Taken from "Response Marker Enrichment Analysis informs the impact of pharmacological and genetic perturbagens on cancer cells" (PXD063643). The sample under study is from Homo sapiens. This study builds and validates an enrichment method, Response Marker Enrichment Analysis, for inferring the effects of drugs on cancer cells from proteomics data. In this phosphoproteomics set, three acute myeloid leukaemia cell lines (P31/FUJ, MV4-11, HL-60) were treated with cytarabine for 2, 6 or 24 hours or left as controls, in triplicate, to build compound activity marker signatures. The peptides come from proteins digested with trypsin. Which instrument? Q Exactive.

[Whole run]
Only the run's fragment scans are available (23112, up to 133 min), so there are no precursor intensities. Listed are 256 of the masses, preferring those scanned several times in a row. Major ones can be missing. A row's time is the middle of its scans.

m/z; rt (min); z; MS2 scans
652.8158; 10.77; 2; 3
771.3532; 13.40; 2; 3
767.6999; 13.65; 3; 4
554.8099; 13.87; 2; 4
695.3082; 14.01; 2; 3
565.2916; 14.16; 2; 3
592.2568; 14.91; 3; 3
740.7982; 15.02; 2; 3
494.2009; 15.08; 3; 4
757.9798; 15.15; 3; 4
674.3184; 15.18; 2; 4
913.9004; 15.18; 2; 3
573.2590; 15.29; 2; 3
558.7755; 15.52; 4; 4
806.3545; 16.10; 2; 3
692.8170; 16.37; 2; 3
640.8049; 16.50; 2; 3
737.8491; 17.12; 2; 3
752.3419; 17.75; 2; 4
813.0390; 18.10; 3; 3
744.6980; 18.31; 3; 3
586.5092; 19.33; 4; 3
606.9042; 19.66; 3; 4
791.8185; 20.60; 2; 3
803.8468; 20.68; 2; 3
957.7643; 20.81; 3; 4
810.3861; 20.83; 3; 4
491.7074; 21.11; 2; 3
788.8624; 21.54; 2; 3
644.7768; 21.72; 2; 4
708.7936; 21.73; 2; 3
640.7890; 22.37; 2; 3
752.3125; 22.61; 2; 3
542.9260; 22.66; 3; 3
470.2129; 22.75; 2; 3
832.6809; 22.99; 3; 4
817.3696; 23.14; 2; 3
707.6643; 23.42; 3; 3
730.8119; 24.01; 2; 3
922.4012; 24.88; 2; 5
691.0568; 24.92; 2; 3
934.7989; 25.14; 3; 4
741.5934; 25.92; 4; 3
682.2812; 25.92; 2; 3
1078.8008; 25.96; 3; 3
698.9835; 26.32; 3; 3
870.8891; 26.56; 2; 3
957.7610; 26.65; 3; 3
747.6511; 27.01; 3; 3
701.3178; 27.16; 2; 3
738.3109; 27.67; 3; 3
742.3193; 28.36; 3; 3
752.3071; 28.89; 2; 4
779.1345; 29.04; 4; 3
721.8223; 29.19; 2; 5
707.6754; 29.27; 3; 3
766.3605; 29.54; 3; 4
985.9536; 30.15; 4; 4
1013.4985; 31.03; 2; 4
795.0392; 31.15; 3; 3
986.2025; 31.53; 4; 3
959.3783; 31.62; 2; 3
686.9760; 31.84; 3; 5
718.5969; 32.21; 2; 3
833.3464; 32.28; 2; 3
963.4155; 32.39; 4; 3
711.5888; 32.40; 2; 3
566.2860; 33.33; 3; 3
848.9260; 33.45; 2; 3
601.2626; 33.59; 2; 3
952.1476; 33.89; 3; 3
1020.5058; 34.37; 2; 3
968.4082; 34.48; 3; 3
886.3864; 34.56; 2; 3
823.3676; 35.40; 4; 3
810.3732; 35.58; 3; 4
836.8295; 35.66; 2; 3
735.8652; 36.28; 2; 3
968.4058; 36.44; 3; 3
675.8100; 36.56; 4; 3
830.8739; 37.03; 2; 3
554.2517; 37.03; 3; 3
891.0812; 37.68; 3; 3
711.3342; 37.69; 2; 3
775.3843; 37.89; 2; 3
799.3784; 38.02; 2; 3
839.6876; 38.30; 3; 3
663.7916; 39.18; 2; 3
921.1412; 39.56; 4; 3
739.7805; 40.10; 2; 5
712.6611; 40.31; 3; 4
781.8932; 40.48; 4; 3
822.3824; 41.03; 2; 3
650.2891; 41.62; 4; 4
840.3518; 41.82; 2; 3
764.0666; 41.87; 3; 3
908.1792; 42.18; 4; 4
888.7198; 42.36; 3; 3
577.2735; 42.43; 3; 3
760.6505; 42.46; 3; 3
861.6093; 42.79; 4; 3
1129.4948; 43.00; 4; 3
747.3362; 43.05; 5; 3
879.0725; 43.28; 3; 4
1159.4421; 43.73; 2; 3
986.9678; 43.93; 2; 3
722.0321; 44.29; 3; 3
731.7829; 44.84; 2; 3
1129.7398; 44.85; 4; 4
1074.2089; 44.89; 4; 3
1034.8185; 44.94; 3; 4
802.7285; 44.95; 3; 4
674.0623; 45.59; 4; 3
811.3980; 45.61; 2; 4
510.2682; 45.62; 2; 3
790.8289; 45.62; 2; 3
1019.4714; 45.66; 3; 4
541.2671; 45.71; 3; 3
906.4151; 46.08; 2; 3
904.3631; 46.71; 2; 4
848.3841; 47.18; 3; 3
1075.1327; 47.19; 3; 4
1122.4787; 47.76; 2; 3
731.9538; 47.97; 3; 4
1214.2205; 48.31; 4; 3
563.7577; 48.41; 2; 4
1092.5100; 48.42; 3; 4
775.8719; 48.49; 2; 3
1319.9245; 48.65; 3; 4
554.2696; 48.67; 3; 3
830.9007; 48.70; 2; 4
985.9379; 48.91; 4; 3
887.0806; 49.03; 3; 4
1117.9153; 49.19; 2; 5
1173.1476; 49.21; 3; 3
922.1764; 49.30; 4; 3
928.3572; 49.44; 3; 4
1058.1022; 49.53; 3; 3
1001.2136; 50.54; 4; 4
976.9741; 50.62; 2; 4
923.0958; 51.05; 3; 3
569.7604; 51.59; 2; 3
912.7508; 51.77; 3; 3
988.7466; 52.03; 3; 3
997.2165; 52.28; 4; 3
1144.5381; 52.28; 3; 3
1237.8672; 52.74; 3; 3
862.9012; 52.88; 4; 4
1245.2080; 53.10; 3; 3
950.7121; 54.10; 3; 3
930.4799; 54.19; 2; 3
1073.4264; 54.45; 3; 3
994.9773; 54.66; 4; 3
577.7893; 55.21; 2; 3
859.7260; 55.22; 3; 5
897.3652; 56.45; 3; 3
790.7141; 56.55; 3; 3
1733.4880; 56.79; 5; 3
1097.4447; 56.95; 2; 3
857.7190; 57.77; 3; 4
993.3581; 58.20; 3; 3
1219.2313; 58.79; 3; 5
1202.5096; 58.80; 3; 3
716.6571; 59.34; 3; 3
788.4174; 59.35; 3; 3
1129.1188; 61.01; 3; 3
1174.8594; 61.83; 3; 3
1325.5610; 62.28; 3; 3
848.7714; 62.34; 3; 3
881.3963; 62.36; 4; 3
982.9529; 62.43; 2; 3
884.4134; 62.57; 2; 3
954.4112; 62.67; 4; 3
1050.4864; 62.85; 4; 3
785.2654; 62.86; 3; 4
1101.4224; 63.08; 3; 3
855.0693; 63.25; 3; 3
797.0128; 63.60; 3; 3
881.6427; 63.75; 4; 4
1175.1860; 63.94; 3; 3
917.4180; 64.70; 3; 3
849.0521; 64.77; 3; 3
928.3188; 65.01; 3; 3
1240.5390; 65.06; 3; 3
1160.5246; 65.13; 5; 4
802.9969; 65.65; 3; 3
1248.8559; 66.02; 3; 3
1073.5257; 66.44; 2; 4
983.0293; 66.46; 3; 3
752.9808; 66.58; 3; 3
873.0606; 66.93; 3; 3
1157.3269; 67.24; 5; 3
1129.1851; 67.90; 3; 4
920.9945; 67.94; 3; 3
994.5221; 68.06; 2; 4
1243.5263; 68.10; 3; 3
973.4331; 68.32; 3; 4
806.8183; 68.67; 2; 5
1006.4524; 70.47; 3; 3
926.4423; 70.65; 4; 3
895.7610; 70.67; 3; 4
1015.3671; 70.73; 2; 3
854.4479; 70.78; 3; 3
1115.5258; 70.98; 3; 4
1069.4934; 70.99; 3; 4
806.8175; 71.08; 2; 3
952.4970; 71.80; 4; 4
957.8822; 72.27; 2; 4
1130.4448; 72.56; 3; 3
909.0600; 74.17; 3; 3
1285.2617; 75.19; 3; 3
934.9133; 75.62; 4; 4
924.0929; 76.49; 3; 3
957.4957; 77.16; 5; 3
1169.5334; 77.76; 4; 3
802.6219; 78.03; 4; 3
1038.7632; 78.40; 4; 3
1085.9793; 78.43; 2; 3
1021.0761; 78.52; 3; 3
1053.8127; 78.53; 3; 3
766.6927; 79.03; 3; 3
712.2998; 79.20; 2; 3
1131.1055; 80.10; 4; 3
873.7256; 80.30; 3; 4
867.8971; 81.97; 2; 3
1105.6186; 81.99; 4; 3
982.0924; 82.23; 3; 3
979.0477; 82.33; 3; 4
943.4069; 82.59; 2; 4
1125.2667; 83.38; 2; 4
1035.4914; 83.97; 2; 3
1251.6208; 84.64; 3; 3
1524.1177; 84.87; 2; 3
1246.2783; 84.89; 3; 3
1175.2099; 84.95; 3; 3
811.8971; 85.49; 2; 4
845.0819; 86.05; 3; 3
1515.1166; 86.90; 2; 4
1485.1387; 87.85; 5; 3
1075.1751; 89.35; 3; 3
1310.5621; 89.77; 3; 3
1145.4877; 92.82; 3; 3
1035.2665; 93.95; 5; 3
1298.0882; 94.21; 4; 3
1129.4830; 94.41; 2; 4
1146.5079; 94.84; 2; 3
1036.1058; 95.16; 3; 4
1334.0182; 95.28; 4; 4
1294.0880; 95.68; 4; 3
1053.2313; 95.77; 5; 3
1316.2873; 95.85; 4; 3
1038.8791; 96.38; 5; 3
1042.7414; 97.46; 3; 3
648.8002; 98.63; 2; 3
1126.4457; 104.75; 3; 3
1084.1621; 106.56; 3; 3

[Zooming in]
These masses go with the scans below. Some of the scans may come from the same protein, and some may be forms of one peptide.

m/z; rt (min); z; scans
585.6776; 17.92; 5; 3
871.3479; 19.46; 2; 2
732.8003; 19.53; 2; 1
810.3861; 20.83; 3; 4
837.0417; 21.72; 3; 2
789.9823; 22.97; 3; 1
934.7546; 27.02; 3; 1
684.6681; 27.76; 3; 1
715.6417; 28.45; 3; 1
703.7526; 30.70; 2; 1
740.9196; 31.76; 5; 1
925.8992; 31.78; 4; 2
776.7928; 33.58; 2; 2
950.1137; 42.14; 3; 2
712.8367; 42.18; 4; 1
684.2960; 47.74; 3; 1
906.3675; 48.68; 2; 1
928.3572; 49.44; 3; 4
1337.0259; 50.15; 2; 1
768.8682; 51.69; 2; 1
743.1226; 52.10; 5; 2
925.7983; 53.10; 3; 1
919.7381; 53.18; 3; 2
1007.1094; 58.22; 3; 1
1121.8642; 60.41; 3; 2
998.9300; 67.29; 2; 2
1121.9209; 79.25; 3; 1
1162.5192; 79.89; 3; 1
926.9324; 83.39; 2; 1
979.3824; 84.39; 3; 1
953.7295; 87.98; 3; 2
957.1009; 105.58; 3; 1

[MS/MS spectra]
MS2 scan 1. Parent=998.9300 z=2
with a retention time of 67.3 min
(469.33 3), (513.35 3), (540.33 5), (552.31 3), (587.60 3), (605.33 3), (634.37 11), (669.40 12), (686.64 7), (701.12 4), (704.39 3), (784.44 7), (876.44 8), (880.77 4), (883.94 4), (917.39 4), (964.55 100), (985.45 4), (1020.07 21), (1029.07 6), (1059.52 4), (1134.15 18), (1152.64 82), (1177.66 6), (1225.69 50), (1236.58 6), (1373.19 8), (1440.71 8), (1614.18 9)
Sequence: VNRGLS(+79.97)AQSTAATAT(+79.97)M(+15.99)GGK
P(correct): 10%
Other contenders: VNRGLSAQS(+79.97)TAATAT(+79.97)M(+15.99)GGK (confidence 10%); VNRGLS(+79.97)AQSTAAT(+79.97)ATM(+15.99)GGK (confidence 5%); VNRGLSAQS(+79.97)TAAT(+79.97)ATM(+15.99)GGK (confidence 5%)
Source protein: Isoform 3 of E3 ubiquitin-protein ligase listerin (LTN1, O94822-3), if the peptide is right
Peak assignments (top candidate): 540.33 is b5, 1236.58 is b12

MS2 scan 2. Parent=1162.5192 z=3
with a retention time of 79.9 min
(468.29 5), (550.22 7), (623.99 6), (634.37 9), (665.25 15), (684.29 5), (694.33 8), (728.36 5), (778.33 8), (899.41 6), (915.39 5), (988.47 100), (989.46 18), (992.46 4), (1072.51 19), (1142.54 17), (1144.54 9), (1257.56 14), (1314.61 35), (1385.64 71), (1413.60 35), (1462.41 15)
Sequence: LTPRPS(+79.97)PSPMIESTPMSIAGDAT(+79.97)PLLDEMDR
P(correct): 45%
Other contenders: LTPRPSPS(+79.97)PMIESTPMSIAGDAT(+79.97)PLLDEMDR (confidence 20%); LTPRPSPSPMIEST(+79.97)PMSIAGDAT(+79.97)PLLDEMDR (confidence 10%); LT(+79.97)PRPSPSPMIESTPMSIAGDAT(+79.97)PLLDEMDR (confidence 5%)
Source protein: Transcription elongation factor SPT6 (SUPT6H, Q7KZ85)
Peak assignments (top candidate): 468.29 is b4, 550.22 is y4, 634.37 is b6-H3PO4, 665.25 is y5, 778.33 is y6, 899.41 is b8-NH3, 988.47 is y8, 1142.54 is y10-H3PO4, 1144.54 is b10, 1257.56 is y11-H3PO4, 1314.61 is y12-H3PO4, 1385.64 is y13-H3PO4

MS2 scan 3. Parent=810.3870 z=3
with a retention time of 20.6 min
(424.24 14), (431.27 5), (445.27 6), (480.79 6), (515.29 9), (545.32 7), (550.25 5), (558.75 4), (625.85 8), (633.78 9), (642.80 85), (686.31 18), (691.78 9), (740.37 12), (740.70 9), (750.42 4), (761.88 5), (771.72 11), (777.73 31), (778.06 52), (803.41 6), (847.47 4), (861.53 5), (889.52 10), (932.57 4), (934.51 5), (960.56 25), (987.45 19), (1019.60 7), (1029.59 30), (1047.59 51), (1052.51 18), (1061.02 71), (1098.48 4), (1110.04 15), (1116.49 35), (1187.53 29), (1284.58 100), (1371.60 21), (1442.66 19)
Sequence: LPPRQPTVASPAES(+79.97)DEENRQK
P(correct): 99%
Source protein: DNA-binding protein SATB1 (SATB1, Q01826)
Peak assignments: 431.27 is y3, 445.27 is b8 2+, 480.79 is b9 2+, 515.29 is b10-H2O 2+, 545.32 is y4, 558.75 is y9-H3PO4 2+, 642.80 is y11-H3PO4 2+, 686.31 is y12-H3PO4 2+, 691.78 is y11 2+, 777.73 is p-H3PO4 3+, 778.06 is p-H3PO4 3+ isotope, 803.41 is y6, 861.53 is a8, 889.52 is b8, 932.57 is a9, 960.56 is b9, 987.45 is y8-H3PO4, 1019.60 is a10, 1029.59 is b10-H2O, 1047.59 is b10, 1061.02 is y19-H3PO4 2+, 1116.49 is y9-H3PO4, 1187.53 is y10-H3PO4, 1284.58 is y11-H3PO4, 1371.60 is y12-H3PO4, 1442.66 is y13-H3PO4

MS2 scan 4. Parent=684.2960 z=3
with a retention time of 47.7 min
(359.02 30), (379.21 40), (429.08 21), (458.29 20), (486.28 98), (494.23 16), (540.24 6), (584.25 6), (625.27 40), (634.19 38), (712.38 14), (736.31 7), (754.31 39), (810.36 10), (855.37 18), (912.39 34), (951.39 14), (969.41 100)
Sequence: RFS(+79.97)IPESGQGGTEMDGFR
P(correct): 98%
Source protein: Receptor-interacting serine/threonine-protein kinase 3 (RIPK3, Q9Y572)
Peak assignments: 379.21 is y3, 486.28 is b4-H3PO4, 494.23 is y4, 540.24 is y10-H2O 2+, 584.25 is b4, 625.27 is y5, 712.38 is b6-H3PO4, 736.31 is y6-H2O, 754.31 is y6, 810.36 is b6, 855.37 is y7, 912.39 is y8, 951.39 is y9-H2O, 969.41 is y9

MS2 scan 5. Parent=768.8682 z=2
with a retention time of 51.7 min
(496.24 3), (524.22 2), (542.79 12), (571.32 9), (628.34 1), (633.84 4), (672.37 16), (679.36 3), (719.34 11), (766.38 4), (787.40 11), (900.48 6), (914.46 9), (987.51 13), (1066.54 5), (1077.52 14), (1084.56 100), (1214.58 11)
Sequence: ATS(+79.97)LPSLDTPGELR
P(correct): 70%
Other contenders: AT(+79.97)SLPSLDTPGELR (confidence 25%)
Source protein: Docking protein 3 (DOK3, Q7L591)
Peak assignments (top candidate): 542.79 is y10 2+, 571.32 is y5, 633.84 is y12-H3PO4 2+, 672.37 is y6, 787.40 is y7, 900.48 is y8, 987.51 is y9, 1066.54 is y10-H2O, 1084.56 is y10

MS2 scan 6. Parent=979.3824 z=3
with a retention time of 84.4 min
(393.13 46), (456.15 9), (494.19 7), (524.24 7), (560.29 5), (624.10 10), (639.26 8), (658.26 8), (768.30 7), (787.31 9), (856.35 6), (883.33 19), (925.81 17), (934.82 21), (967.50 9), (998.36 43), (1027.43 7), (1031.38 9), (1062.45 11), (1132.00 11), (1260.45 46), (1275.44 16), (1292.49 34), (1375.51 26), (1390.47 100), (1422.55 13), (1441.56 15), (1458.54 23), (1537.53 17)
Sequence: S(+79.97)PQPPAEEDEDDFDDTLVAIDTYNC(+57.02)
P(correct): 90%
Source protein: Heterogeneous nuclear ribonucleoprotein U-like protein 1 (HNRNPUL1, Q9BUJ2)
Peak assignments: 456.15 is y3, 639.26 is int(PPAEED), 658.26 is b6, 787.31 is b7, 856.35 is y7, 1031.38 is b9, 1062.45 is b10-H3PO4, 1275.44 is b11, 1292.49 is b12-H3PO4, 1390.47 is b12, 1537.53 is b13

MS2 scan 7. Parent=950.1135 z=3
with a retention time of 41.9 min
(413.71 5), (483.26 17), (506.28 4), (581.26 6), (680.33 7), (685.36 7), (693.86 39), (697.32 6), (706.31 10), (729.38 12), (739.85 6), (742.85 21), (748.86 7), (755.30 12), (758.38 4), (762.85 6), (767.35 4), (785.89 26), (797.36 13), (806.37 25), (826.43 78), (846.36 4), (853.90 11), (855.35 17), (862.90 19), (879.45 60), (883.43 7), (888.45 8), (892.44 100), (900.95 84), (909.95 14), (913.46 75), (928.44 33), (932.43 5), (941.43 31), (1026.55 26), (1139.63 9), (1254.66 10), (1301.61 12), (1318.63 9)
Sequence: LS(+79.97)PHAFKTESGEETDLISPPQEEVK
P(correct): 65%
Other contenders: LSPHAFKTES(+79.97)GEETDLISPPQEEVK (confidence 10%); LSPHAFKT(+79.97)ESGEETDLISPPQEEVK (confidence 10%)
Source protein: Trans-Golgi network integral membrane protein 2 (TGOLN2, O43493)
Peak assignments (top candidate): 581.26 is b10-NH3 2+, 729.38 is y6, 748.86 is b14-H3PO4 2+, 806.37 is b15-H3PO4 2+, 826.43 is y7, 846.36 is b15-H2O 2+, 855.35 is b15 2+, 862.90 is b16-H3PO4 2+, 913.46 is y8, 1026.55 is y9, 1139.63 is y10, 1254.66 is y11

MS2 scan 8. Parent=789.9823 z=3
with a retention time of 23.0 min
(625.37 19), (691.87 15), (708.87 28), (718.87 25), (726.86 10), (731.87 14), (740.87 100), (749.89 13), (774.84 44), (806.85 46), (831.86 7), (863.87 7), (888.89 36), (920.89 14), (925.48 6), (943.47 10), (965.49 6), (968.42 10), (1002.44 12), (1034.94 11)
Sequence: TTS(+79.97)SANNPNLM(+15.99)YQDEC(+57.02)DRR
P(correct): 20%
Other contenders: TT(+79.97)SSANNPNLM(+15.99)YQDEC(+57.02)DRR (confidence 15%); TTSS(+79.97)ANNPNLM(+15.99)YQDEC(+57.02)DRR (confidence 15%); T(+79.97)TSSANNPNLM(+15.99)YQDEC(+57.02)DRR (confidence 10%)
Source protein: Probable ATP-dependent RNA helicase DDX17 (DDX17, Q92841), if the peptide is right
Peak assignments (top candidate): 774.84 is y12-CH4SO 2+, 806.85 is y12 2+, 863.87 is y13 2+, 888.89 is y14-CH4SO 2+, 920.89 is y14 2+

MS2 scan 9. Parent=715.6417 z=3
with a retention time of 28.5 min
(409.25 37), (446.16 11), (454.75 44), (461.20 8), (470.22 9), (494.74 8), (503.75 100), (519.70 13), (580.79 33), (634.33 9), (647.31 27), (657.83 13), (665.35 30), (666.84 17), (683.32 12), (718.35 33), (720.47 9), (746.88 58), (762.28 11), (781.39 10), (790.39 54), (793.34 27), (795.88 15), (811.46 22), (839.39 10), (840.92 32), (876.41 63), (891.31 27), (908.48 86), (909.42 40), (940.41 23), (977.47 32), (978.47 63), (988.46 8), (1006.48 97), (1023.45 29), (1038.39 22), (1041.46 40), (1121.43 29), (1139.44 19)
Sequence: KHS(+79.97)EEAEFTPPLKC(+57.02)S(+79.97)PK
P(correct): 90%
Source protein: DNA-directed RNA polymerase I subunit RPA43 (POLR1F, Q3B726)
Peak assignments: 446.16 is b7 2+, 454.75 is y8-H3PO4 2+, 494.74 is y8-H2O 2+, 503.75 is y8 2+, 519.70 is b8 2+, 683.32 is y11-H2O 2+, 762.28 is b6, 793.34 is b7-H3PO4, 811.46 is y7-H3PO4, 891.31 is b7, 909.42 is y7, 940.41 is b8-H3PO4, 988.46 is y8-H2O, 1006.48 is y8, 1038.39 is b8, 1041.46 is b9-H3PO4, 1121.43 is b9-H2O, 1139.44 is b9

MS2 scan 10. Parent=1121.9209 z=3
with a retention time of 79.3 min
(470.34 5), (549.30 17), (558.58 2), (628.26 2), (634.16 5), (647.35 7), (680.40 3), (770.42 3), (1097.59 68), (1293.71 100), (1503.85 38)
Sequence: STEPELIQVKS(+79.97)ELPLDPLPVPTEEGNPLLK isolated at M+1
P(correct): 30%
Other contenders: S(+79.97)TEPELIQVKSELPLDPLPVPTEEGNPLLK isolated at M+1 (confidence 20%); ST(+79.97)EPELIQVKSELPLDPLPVPTEEGNPLLK isolated at M+1 (confidence 10%)
Source protein: Neutral amino acid transporter B(0) (SLC1A5, Q15758), if the peptide is right
Peak assignments (top candidate): 549.30 is y10 2+, 628.26 is int(PTEEGN), 647.35 is y12 2+, 680.40 is int(PELIQV), 1097.59 is y10, 1293.71 is y12, 1503.85 is y14

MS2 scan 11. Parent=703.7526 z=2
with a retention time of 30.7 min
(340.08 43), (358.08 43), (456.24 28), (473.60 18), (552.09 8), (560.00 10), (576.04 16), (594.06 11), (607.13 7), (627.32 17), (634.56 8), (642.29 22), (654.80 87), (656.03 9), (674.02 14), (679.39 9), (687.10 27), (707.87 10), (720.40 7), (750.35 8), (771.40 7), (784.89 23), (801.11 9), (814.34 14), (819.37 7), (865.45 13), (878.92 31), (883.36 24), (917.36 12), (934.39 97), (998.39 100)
Sequence: no confident match

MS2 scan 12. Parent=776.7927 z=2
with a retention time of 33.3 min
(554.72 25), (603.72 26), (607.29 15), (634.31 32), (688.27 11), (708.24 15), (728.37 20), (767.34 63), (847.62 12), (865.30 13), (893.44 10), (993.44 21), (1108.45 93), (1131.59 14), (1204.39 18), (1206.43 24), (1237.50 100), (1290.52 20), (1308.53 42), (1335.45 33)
Sequence: LTWHS(+79.97)C(+57.02)PEDEAQ
P(correct): 60%
Other contenders: LT(+79.97)WHSC(+57.02)PEDEAQ (confidence 35%)
Source protein: Chromobox protein homolog 3 (CBX3, Q13185)
Peak assignments (top candidate): 554.72 is b9-H3PO4 2+, 603.72 is b9 2+, 607.29 is b5-H3PO4, 688.27 is y6, 767.34 is b6-H3PO4, 865.30 is b6, 993.44 is b8-H3PO4, 1108.45 is b9-H3PO4, 1206.43 is b9, 1237.50 is b10-H3PO4, 1308.53 is b11-H3PO4, 1335.45 is b10

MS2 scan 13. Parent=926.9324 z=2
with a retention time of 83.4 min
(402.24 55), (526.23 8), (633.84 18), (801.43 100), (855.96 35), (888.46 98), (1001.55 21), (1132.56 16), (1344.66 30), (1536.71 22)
Sequence: DILS(+79.97)PDMISPPLGDFR
P(correct): 90%
Source protein: Cdc42 effector protein 3 (CDC42EP3, Q9UKI2)
Peak assignments: 801.43 is y7, 888.46 is y8, 1001.55 is y9, 1344.66 is y12

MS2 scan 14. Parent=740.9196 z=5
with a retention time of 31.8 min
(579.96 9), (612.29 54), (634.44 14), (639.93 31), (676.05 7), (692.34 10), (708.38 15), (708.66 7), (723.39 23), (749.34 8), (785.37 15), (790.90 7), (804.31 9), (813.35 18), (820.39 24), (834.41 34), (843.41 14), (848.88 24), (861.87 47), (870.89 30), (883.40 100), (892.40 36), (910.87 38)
Sequence: KS(+79.97)SFNVSDVARPEAAGSPPEEGGC(+57.02)TEGT(+79.97)PAKDHR
P(correct): 10%
Other contenders: KSS(+79.97)FNVSDVARPEAAGSPPEEGGC(+57.02)TEGT(+79.97)PAKDHR (confidence 10%); KSSFNVS(+79.97)DVARPEAAGSPPEEGGC(+57.02)TEGT(+79.97)PAKDHR (confidence 10%); KSSFNVSDVARPEAAGS(+79.97)PPEEGGC(+57.02)TEGT(+79.97)PAKDHR (confidence 5%)
Source protein: Rho GTPase-activating protein 45 (ARHGAP45, Q92619), if the peptide is right
Peak assignments (top candidate): 639.93 is y17 3+, 723.39 is y6, 749.34 is b13 2+, 813.35 is y15-H3PO4 2+, 820.39 is b15 2+, 843.41 is b17-H3PO4 2+, 848.88 is b16 2+, 861.87 is y16-H3PO4 2+, 883.40 is b17-H2O 2+, 892.40 is b17 2+, 910.87 is y16 2+

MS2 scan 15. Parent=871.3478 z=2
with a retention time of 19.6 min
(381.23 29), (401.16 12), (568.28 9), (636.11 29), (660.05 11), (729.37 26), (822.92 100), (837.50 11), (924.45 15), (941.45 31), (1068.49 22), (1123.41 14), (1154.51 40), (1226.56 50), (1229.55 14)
Sequence: ADMTASGS(+79.97)PDYGQPHK
P(correct): 75%
Other contenders: ADMTAS(+79.97)GSPDYGQPHK (confidence 15%)
Source protein: Friend leukemia integration 1 transcription factor (FLI1, Q01543)
Peak assignments (top candidate): 381.23 is y3, 729.37 is y6, 941.45 is y8, 1154.51 is y11-H3PO4

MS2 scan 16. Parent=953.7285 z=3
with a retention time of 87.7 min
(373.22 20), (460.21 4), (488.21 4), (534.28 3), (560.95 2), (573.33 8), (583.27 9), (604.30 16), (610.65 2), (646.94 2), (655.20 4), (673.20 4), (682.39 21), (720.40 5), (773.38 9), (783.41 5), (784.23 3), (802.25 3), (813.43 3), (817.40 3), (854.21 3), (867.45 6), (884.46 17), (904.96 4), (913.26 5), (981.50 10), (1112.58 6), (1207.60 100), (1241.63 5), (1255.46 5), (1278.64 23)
Sequence: (-17.03)-QITQEEDDS(+79.97)DEEVAPENFFSLPEK
P(correct): 85%
Source protein: Proline-rich protein PRCC (PRCC, Q92733)
Peak assignments: 488.21 is int(PENF), 573.33 is y5, 583.27 is b5, 604.30 is y10 2+, 720.40 is y6, 867.45 is y7, 981.50 is y8, 1207.60 is y10, 1255.46 is b11-H3PO4, 1278.64 is y11

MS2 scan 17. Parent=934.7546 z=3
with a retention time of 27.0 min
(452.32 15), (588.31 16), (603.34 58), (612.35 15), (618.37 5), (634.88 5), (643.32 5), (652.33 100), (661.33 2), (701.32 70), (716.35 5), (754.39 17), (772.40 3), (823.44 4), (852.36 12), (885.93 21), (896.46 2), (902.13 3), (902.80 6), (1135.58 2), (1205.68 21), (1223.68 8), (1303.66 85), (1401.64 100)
Sequence: unidentified

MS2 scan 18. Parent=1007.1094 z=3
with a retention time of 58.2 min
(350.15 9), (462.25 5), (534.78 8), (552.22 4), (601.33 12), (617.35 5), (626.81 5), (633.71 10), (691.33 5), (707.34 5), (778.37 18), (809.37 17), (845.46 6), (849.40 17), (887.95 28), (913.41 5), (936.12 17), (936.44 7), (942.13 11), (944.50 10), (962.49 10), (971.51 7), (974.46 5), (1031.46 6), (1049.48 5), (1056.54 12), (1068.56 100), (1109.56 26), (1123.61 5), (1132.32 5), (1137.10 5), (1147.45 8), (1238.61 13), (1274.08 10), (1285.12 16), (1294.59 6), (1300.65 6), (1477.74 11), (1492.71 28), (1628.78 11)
Sequence: HVMS(+79.97)DS(+79.97)SLDLPTVSGQHPPAADIEDLK
P(correct): 35%
Other contenders: HVMS(+79.97)DSS(+79.97)LDLPTVSGQHPPAADIEDLK (confidence 35%); HVMSDS(+79.97)S(+79.97)LDLPTVSGQHPPAADIEDLK (confidence 20%)
Source protein: Synergin gamma (SYNRG, Q9UMZ2)
Peak assignments (top candidate): 534.78 is y10 2+, 552.22 is b5-H3PO4, 617.35 is y5, 887.95 is y17 2+, 944.50 is y18 2+, 971.51 is y9, 974.46 is p-H3PO4 3+, 1068.56 is y10, 1147.45 is b10-H3PO4, 1274.08 is b24-H3PO4 2+, 1477.74 is y14

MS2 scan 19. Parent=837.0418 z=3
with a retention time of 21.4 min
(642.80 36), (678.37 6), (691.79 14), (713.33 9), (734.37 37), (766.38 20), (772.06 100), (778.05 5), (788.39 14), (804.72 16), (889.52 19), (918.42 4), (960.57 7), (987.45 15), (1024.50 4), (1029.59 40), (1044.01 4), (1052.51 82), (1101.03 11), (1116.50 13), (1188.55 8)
Compared with scan 3, the neutral mass is about 79.96 Da heavier. Recurring here: scan 3's b8, b9 and y11 2+.
Sequence: LPPRQPTVAS(+79.97)PAES(+79.97)DEENRQK
P(correct): 90%
Source protein: DNA-binding protein SATB1 (SATB1, Q01826)
Peak assignments: 642.80 is y11-H3PO4 2+, 691.79 is y11 2+, 889.52 is b8, 918.42 is y7, 960.57 is b9, 987.45 is y8-H3PO4, 1029.59 is b10-H3PO4, 1116.50 is y9-H3PO4

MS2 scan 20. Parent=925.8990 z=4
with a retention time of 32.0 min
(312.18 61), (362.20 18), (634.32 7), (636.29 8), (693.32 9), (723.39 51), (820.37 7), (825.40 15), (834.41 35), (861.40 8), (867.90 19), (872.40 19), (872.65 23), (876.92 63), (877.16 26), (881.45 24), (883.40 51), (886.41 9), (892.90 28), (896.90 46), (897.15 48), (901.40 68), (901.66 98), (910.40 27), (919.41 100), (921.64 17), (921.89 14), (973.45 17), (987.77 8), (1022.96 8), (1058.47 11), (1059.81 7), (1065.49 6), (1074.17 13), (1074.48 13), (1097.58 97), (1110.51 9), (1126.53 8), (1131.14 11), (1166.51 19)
Sequence: KS(+79.97)SFNVSDVARPEAAGS(+79.97)PPEEGGC(+57.02)TEGTPAKDHR
P(correct): 20%
Other contenders: KSS(+79.97)FNVSDVARPEAAGS(+79.97)PPEEGGC(+57.02)TEGTPAKDHR (confidence 20%); KSSFNVS(+79.97)DVARPEAAGS(+79.97)PPEEGGC(+57.02)TEGTPAKDHR (confidence 15%)
Source protein: Rho GTPase-activating protein 45 (ARHGAP45, Q92619), if the peptide is right
Peak assignments (top candidate): 362.20 is y6 2+, 636.29 is b11 2+, 693.32 is y13 2+, 723.39 is y6, 820.37 is b15 2+, 881.45 is y8, 883.40 is b17-H3PO4 2+, 901.40 is p-H3PO4 4+, 901.66 is p-H3PO4 4+ isotope, 910.40 is y17-H2O 2+, 919.41 is y17 2+, 921.64 is p-NH3 4+, 921.89 is p-NH3 4+ isotope, 1166.51 is b23-H3PO4 2+

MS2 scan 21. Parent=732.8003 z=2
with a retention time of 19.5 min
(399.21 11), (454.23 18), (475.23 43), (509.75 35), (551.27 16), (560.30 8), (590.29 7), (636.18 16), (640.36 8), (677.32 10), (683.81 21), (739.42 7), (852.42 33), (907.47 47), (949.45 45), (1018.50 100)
Sequence: SC(+57.02)TPS(+79.97)PDQISHR
P(correct): 90%
Source protein: Zinc finger CCCH-type antiviral protein 1 (ZC3HAV1, Q7Z2W4)
Peak assignments: 399.21 is y3, 509.75 is y9-H3PO4 2+, 640.36 is y5, 683.81 is p-H3PO4 2+, 852.42 is y7, 1018.50 is y9-H3PO4

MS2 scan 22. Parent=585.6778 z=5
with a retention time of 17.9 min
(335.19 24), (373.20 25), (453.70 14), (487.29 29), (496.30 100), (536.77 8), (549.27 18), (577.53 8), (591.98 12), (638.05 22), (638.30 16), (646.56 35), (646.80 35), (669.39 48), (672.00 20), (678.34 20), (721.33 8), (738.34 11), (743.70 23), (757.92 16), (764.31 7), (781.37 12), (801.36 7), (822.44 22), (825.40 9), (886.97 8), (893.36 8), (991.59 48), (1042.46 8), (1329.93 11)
Sequence: LIQDQS(+79.97)EEEEEEEKHPPKPAKPEK
P(correct): 60%
Source protein: ATP-binding cassette sub-family F member 1 (ABCF1, Q8NE71), if the peptide is right
Peak assignments: 335.19 is y6 2+, 487.29 is y9-H2O 2+, 496.30 is y9 2+, 669.39 is y6, 757.92 is y13 2+, 822.44 is y14 2+, 886.97 is y15 2+, 991.59 is y9

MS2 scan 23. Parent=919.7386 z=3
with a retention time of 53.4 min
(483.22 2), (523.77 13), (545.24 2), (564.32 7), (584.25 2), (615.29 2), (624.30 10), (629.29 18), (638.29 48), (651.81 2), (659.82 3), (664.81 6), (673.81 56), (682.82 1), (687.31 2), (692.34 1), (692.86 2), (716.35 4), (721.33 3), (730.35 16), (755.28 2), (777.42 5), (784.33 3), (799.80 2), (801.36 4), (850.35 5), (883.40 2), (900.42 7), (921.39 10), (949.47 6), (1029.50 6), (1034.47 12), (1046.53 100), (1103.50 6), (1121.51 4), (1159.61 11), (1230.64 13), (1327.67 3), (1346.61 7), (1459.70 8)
Sequence: unknown

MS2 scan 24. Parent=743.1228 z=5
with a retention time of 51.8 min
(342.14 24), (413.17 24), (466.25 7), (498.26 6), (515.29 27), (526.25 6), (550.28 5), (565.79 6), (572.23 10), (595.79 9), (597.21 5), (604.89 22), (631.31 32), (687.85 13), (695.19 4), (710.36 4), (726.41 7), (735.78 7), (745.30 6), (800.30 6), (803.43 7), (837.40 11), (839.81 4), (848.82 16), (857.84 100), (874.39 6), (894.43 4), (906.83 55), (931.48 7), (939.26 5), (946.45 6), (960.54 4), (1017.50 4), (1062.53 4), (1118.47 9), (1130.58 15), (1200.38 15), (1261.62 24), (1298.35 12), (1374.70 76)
Sequence: MLPHAPGVQMQAIPEDAIPEES(+79.97)GDEDEDDPDKR
P(correct): 90%
Source protein: Histone deacetylase 1 (HDAC1, Q13547)
Peak assignments: 413.17 is int(PEDA), 466.25 is b9 2+, 498.26 is y4-NH3, 515.29 is y4, 526.25 is int(PEDAI), 550.28 is b5, 595.79 is b11 2+, 604.89 is y15 3+, 631.31 is b12 2+, 687.85 is b13 2+, 695.19 is int(PEES(+79.97)GD), 803.43 is b8, 857.84 is y15-H3PO4 2+, 874.39 is y7, 906.83 is y15 2+, 931.48 is b9, 1062.53 is b10, 1118.47 is y9, 1261.62 is b12, 1374.70 is b13

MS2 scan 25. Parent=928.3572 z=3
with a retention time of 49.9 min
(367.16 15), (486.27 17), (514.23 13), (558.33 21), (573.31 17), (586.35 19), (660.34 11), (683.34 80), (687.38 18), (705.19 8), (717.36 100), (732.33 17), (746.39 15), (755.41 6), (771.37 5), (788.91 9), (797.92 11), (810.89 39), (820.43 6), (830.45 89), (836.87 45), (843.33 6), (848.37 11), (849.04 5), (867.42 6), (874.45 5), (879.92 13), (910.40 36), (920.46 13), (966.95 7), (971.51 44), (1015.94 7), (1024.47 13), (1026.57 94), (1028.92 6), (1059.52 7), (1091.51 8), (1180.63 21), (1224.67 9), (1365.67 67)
Sequence: none found

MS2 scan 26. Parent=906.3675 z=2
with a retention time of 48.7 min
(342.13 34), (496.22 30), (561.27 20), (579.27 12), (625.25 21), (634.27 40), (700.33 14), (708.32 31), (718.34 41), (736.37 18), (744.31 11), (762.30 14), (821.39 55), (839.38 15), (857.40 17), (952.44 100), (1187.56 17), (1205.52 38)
Sequence: SFSKEELMSSDLEET(+79.97)
P(correct): 30%
Other contenders: SFSKEELMSS(+79.97)DLEET (confidence 30%); SFSKEELMS(+79.97)SDLEET (confidence 25%)
Source protein: Nucleolar protein 56 (NOP56, O00567), if the peptide is right
Peak assignments (top candidate): 561.27 is b5-H2O, 579.27 is b5, 708.32 is b6, 762.30 is y7-H3PO4, 821.39 is b7, 952.44 is b8

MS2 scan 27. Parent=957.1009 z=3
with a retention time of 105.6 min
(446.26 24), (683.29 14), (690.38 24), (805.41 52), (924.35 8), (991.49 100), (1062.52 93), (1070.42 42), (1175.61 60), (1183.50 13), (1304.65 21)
Sequence: S(+79.97)LQENEEEEIGNLELAWDMLDLAK
P(correct): 90%
Source protein: Nuclear autoantigenic sperm protein (NASP, P49321)
Peak assignments: 446.26 is y4, 683.29 is b6-H3PO4, 690.38 is y6, 805.41 is y7, 991.49 is y8, 1062.52 is y9, 1070.42 is b9-H3PO4, 1175.61 is y10, 1183.50 is b10-H3PO4, 1304.65 is y11

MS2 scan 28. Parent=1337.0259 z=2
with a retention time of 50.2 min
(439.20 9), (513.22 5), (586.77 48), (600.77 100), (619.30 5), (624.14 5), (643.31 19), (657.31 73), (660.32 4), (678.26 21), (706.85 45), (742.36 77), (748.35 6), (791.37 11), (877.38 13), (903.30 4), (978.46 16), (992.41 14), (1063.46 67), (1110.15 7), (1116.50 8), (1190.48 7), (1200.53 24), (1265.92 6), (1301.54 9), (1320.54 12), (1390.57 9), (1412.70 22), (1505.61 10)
Sequence: unknown

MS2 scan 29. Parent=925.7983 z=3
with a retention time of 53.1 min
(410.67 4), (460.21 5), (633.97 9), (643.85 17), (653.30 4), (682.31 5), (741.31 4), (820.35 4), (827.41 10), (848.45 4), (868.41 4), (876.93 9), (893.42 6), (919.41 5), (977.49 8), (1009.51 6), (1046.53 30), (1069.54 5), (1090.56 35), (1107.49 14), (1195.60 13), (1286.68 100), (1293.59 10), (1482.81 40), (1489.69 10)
Sequence: RPSTSQTVST(+79.97)PAPVPVIESTEAIEAK
P(correct): 15%
Other contenders: RPSTS(+79.97)QTVSTPAPVPVIESTEAIEAK (confidence 15%); RPS(+79.97)TSQTVSTPAPVPVIESTEAIEAK (confidence 10%); RPSTSQTVS(+79.97)TPAPVPVIESTEAIEAK (confidence 5%)
Source protein: Nucleoprotein TPR (TPR, P12270), if the peptide is right
Peak assignments (top candidate): 643.85 is y12 2+, 977.49 is y9, 1009.51 is y19 2+, 1090.56 is y10, 1107.49 is b10-H2O, 1195.60 is b12-H3PO4, 1286.68 is y12, 1293.59 is b12, 1482.81 is y14, 1489.69 is b14

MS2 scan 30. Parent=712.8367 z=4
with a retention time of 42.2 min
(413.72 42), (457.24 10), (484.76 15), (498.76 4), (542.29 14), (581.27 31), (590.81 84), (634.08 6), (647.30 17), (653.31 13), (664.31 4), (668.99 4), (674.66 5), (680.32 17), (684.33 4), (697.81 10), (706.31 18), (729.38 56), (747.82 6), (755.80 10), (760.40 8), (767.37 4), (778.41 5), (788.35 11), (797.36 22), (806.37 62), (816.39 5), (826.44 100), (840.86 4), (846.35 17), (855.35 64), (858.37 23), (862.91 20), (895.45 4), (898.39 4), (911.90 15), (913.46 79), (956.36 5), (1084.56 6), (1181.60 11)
Sequence: LS(+79.97)PHAFKTESGEETDLISPPQEEVK
P(correct): 40%
Other contenders: LSPHAFKTES(+79.97)GEETDLISPPQEEVK (confidence 10%); LSPHAFKT(+79.97)ESGEETDLISPPQEEVK (confidence 5%)
Source protein: Trans-Golgi network integral membrane protein 2 (TGOLN2, O43493), if the peptide is right
Peak assignments (top candidate): 413.72 is y7 2+, 457.24 is y8 2+, 729.38 is y6, 806.37 is b15-H3PO4 2+, 826.44 is y7, 846.35 is b15-H2O 2+, 855.35 is b15 2+, 862.91 is b16-H3PO4 2+, 895.45 is y8-H2O, 911.90 is b16 2+, 913.46 is y8

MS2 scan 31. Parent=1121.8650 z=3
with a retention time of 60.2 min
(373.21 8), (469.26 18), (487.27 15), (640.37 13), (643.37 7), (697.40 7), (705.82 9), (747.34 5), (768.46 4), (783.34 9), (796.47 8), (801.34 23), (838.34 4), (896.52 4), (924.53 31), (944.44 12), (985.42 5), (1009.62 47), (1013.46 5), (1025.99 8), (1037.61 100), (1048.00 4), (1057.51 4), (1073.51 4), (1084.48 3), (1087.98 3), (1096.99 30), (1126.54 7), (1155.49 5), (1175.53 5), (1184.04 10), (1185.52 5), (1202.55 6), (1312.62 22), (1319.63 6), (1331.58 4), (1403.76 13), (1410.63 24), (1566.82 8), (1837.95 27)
Sequence: RVVLGDGVQLPPGDYSTTPGGTLFS(+79.97)TT(+79.97)PGGTR
P(correct): 45%
Other contenders: RVVLGDGVQLPPGDYSTTPGGTLFST(+79.97)T(+79.97)PGGTR (confidence 15%); RVVLGDGVQLPPGDYSTTPGGTLFS(+79.97)T(+79.97)TPGGTR (confidence 10%)
Source protein: Eukaryotic translation initiation factor 4E-binding protein 1 (EIF4EBP1, Q13541), if the peptide is right
Peak assignments (top candidate): 469.26 is y5-H2O, 487.27 is y5, 640.37 is b6, 697.40 is b7, 705.82 is y14-H3PO4 2+, 796.47 is b8, 838.34 is y8-H3PO4, 924.53 is b9, 985.42 is y9-H3PO4, 1009.62 is a10, 1037.61 is b10, 1155.49 is y22-NH3 2+, 1403.76 is b14, 1410.63 is y14-H3PO4, 1566.82 is b15, 1837.95 is b18-H2O

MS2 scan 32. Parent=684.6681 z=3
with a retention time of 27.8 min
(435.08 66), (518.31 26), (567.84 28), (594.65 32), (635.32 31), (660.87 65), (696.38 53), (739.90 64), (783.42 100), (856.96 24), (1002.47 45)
Sequence: ATS(+79.97)FSSAGEVPKPRPPSTR
P(correct): 55%
Other contenders: AT(+79.97)SFSSAGEVPKPRPPSTR (confidence 35%)
Source protein: Zinc finger protein 185 (ZNF185, O15231)
Peak assignments (top candidate): 518.31 is y9 2+, 567.84 is y10 2+, 660.87 is y12 2+, 696.38 is y13 2+, 739.90 is y14 2+, 783.42 is y15 2+, 856.96 is y16 2+

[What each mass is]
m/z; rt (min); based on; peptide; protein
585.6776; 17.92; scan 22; LIQDQS(+79.97)EEEEEEEKHPPKPAKPEK (uncertain); ABCF1, if the peptide is right
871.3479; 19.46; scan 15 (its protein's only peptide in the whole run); ADMTASGS(+79.97)PDYGQPHK (site uncertain); FLI1 (rests on one peptide)
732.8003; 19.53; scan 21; SC(+57.02)TPS(+79.97)PDQISHR; ZC3HAV1
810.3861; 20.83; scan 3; LPPRQPTVASPAES(+79.97)DEENRQK; SATB1
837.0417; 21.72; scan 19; LPPRQPTVAS(+79.97)PAES(+79.97)DEENRQK; SATB1
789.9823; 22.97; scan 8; TTS(+79.97)SANNPNLM(+15.99)YQDEC(+57.02)DRR (only a guess); DDX17, if the peptide is right
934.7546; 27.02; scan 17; unknown; -
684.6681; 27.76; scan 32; ATS(+79.97)FSSAGEVPKPRPPSTR (site uncertain); ZNF185
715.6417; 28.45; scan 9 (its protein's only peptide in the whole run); KHS(+79.97)EEAEFTPPLKC(+57.02)S(+79.97)PK; POLR1F (rests on one peptide)
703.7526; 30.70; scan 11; unknown; -
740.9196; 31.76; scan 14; KS(+79.97)SFNVSDVARPEAAGSPPEEGGC(+57.02)TEGT(+79.97)PAKDHR (only a guess); ARHGAP45, if the peptide is right
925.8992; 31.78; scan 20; KS(+79.97)SFNVSDVARPEAAGS(+79.97)PPEEGGC(+57.02)TEGTPAKDHR (only a guess); ARHGAP45, if the peptide is right
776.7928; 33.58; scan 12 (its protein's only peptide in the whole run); LTWHS(+79.97)C(+57.02)PEDEAQ (site uncertain); CBX3 (rests on one peptide)
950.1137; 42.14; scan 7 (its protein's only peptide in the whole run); LS(+79.97)PHAFKTESGEETDLISPPQEEVK (site uncertain); TGOLN2 (rests on one peptide)
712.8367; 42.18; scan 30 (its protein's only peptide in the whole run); LS(+79.97)PHAFKTESGEETDLISPPQEEVK (only a guess); TGOLN2, if the peptide is right (rests on one peptide)
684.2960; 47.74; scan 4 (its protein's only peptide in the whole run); RFS(+79.97)IPESGQGGTEMDGFR; RIPK3 (rests on one peptide)
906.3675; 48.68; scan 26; SFSKEELMSSDLEET(+79.97) (only a guess); NOP56, if the peptide is right
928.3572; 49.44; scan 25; unknown; -
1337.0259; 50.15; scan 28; unknown; -
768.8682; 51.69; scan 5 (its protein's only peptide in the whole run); ATS(+79.97)LPSLDTPGELR (site uncertain); DOK3 (rests on one peptide)
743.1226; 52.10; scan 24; MLPHAPGVQMQAIPEDAIPEES(+79.97)GDEDEDDPDKR; HDAC1
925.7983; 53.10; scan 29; RPSTSQTVST(+79.97)PAPVPVIESTEAIEAK (only a guess); TPR, if the peptide is right
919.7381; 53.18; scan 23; unknown; -
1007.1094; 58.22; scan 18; HVMS(+79.97)DS(+79.97)SLDLPTVSGQHPPAADIEDLK (site uncertain); SYNRG
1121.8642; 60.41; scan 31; RVVLGDGVQLPPGDYSTTPGGTLFS(+79.97)TT(+79.97)PGGTR (only a guess); EIF4EBP1, if the peptide is right
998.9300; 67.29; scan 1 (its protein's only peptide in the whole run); VNRGLS(+79.97)AQSTAATAT(+79.97)M(+15.99)GGK (only a guess); LTN1, if the peptide is right (rests on one peptide)
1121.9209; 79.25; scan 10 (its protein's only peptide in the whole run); STEPELIQVKS(+79.97)ELPLDPLPVPTEEGNPLLK isolated at M+1 (only a guess); SLC1A5, if the peptide is right (rests on one peptide)
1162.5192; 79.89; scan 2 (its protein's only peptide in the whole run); LTPRPS(+79.97)PSPMIESTPMSIAGDAT(+79.97)PLLDEMDR (site uncertain); SUPT6H (rests on one peptide)
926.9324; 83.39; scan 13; DILS(+79.97)PDMISPPLGDFR; CDC42EP3
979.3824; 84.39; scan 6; S(+79.97)PQPPAEEDEDDFDDTLVAIDTYNC(+57.02); HNRNPUL1
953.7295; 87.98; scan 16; (-17.03)-QITQEEDDS(+79.97)DEEVAPENFFSLPEK; PRCC
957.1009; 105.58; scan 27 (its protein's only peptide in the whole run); S(+79.97)LQENEEEEIGNLELAWDMLDLAK; NASP (rests on one peptide)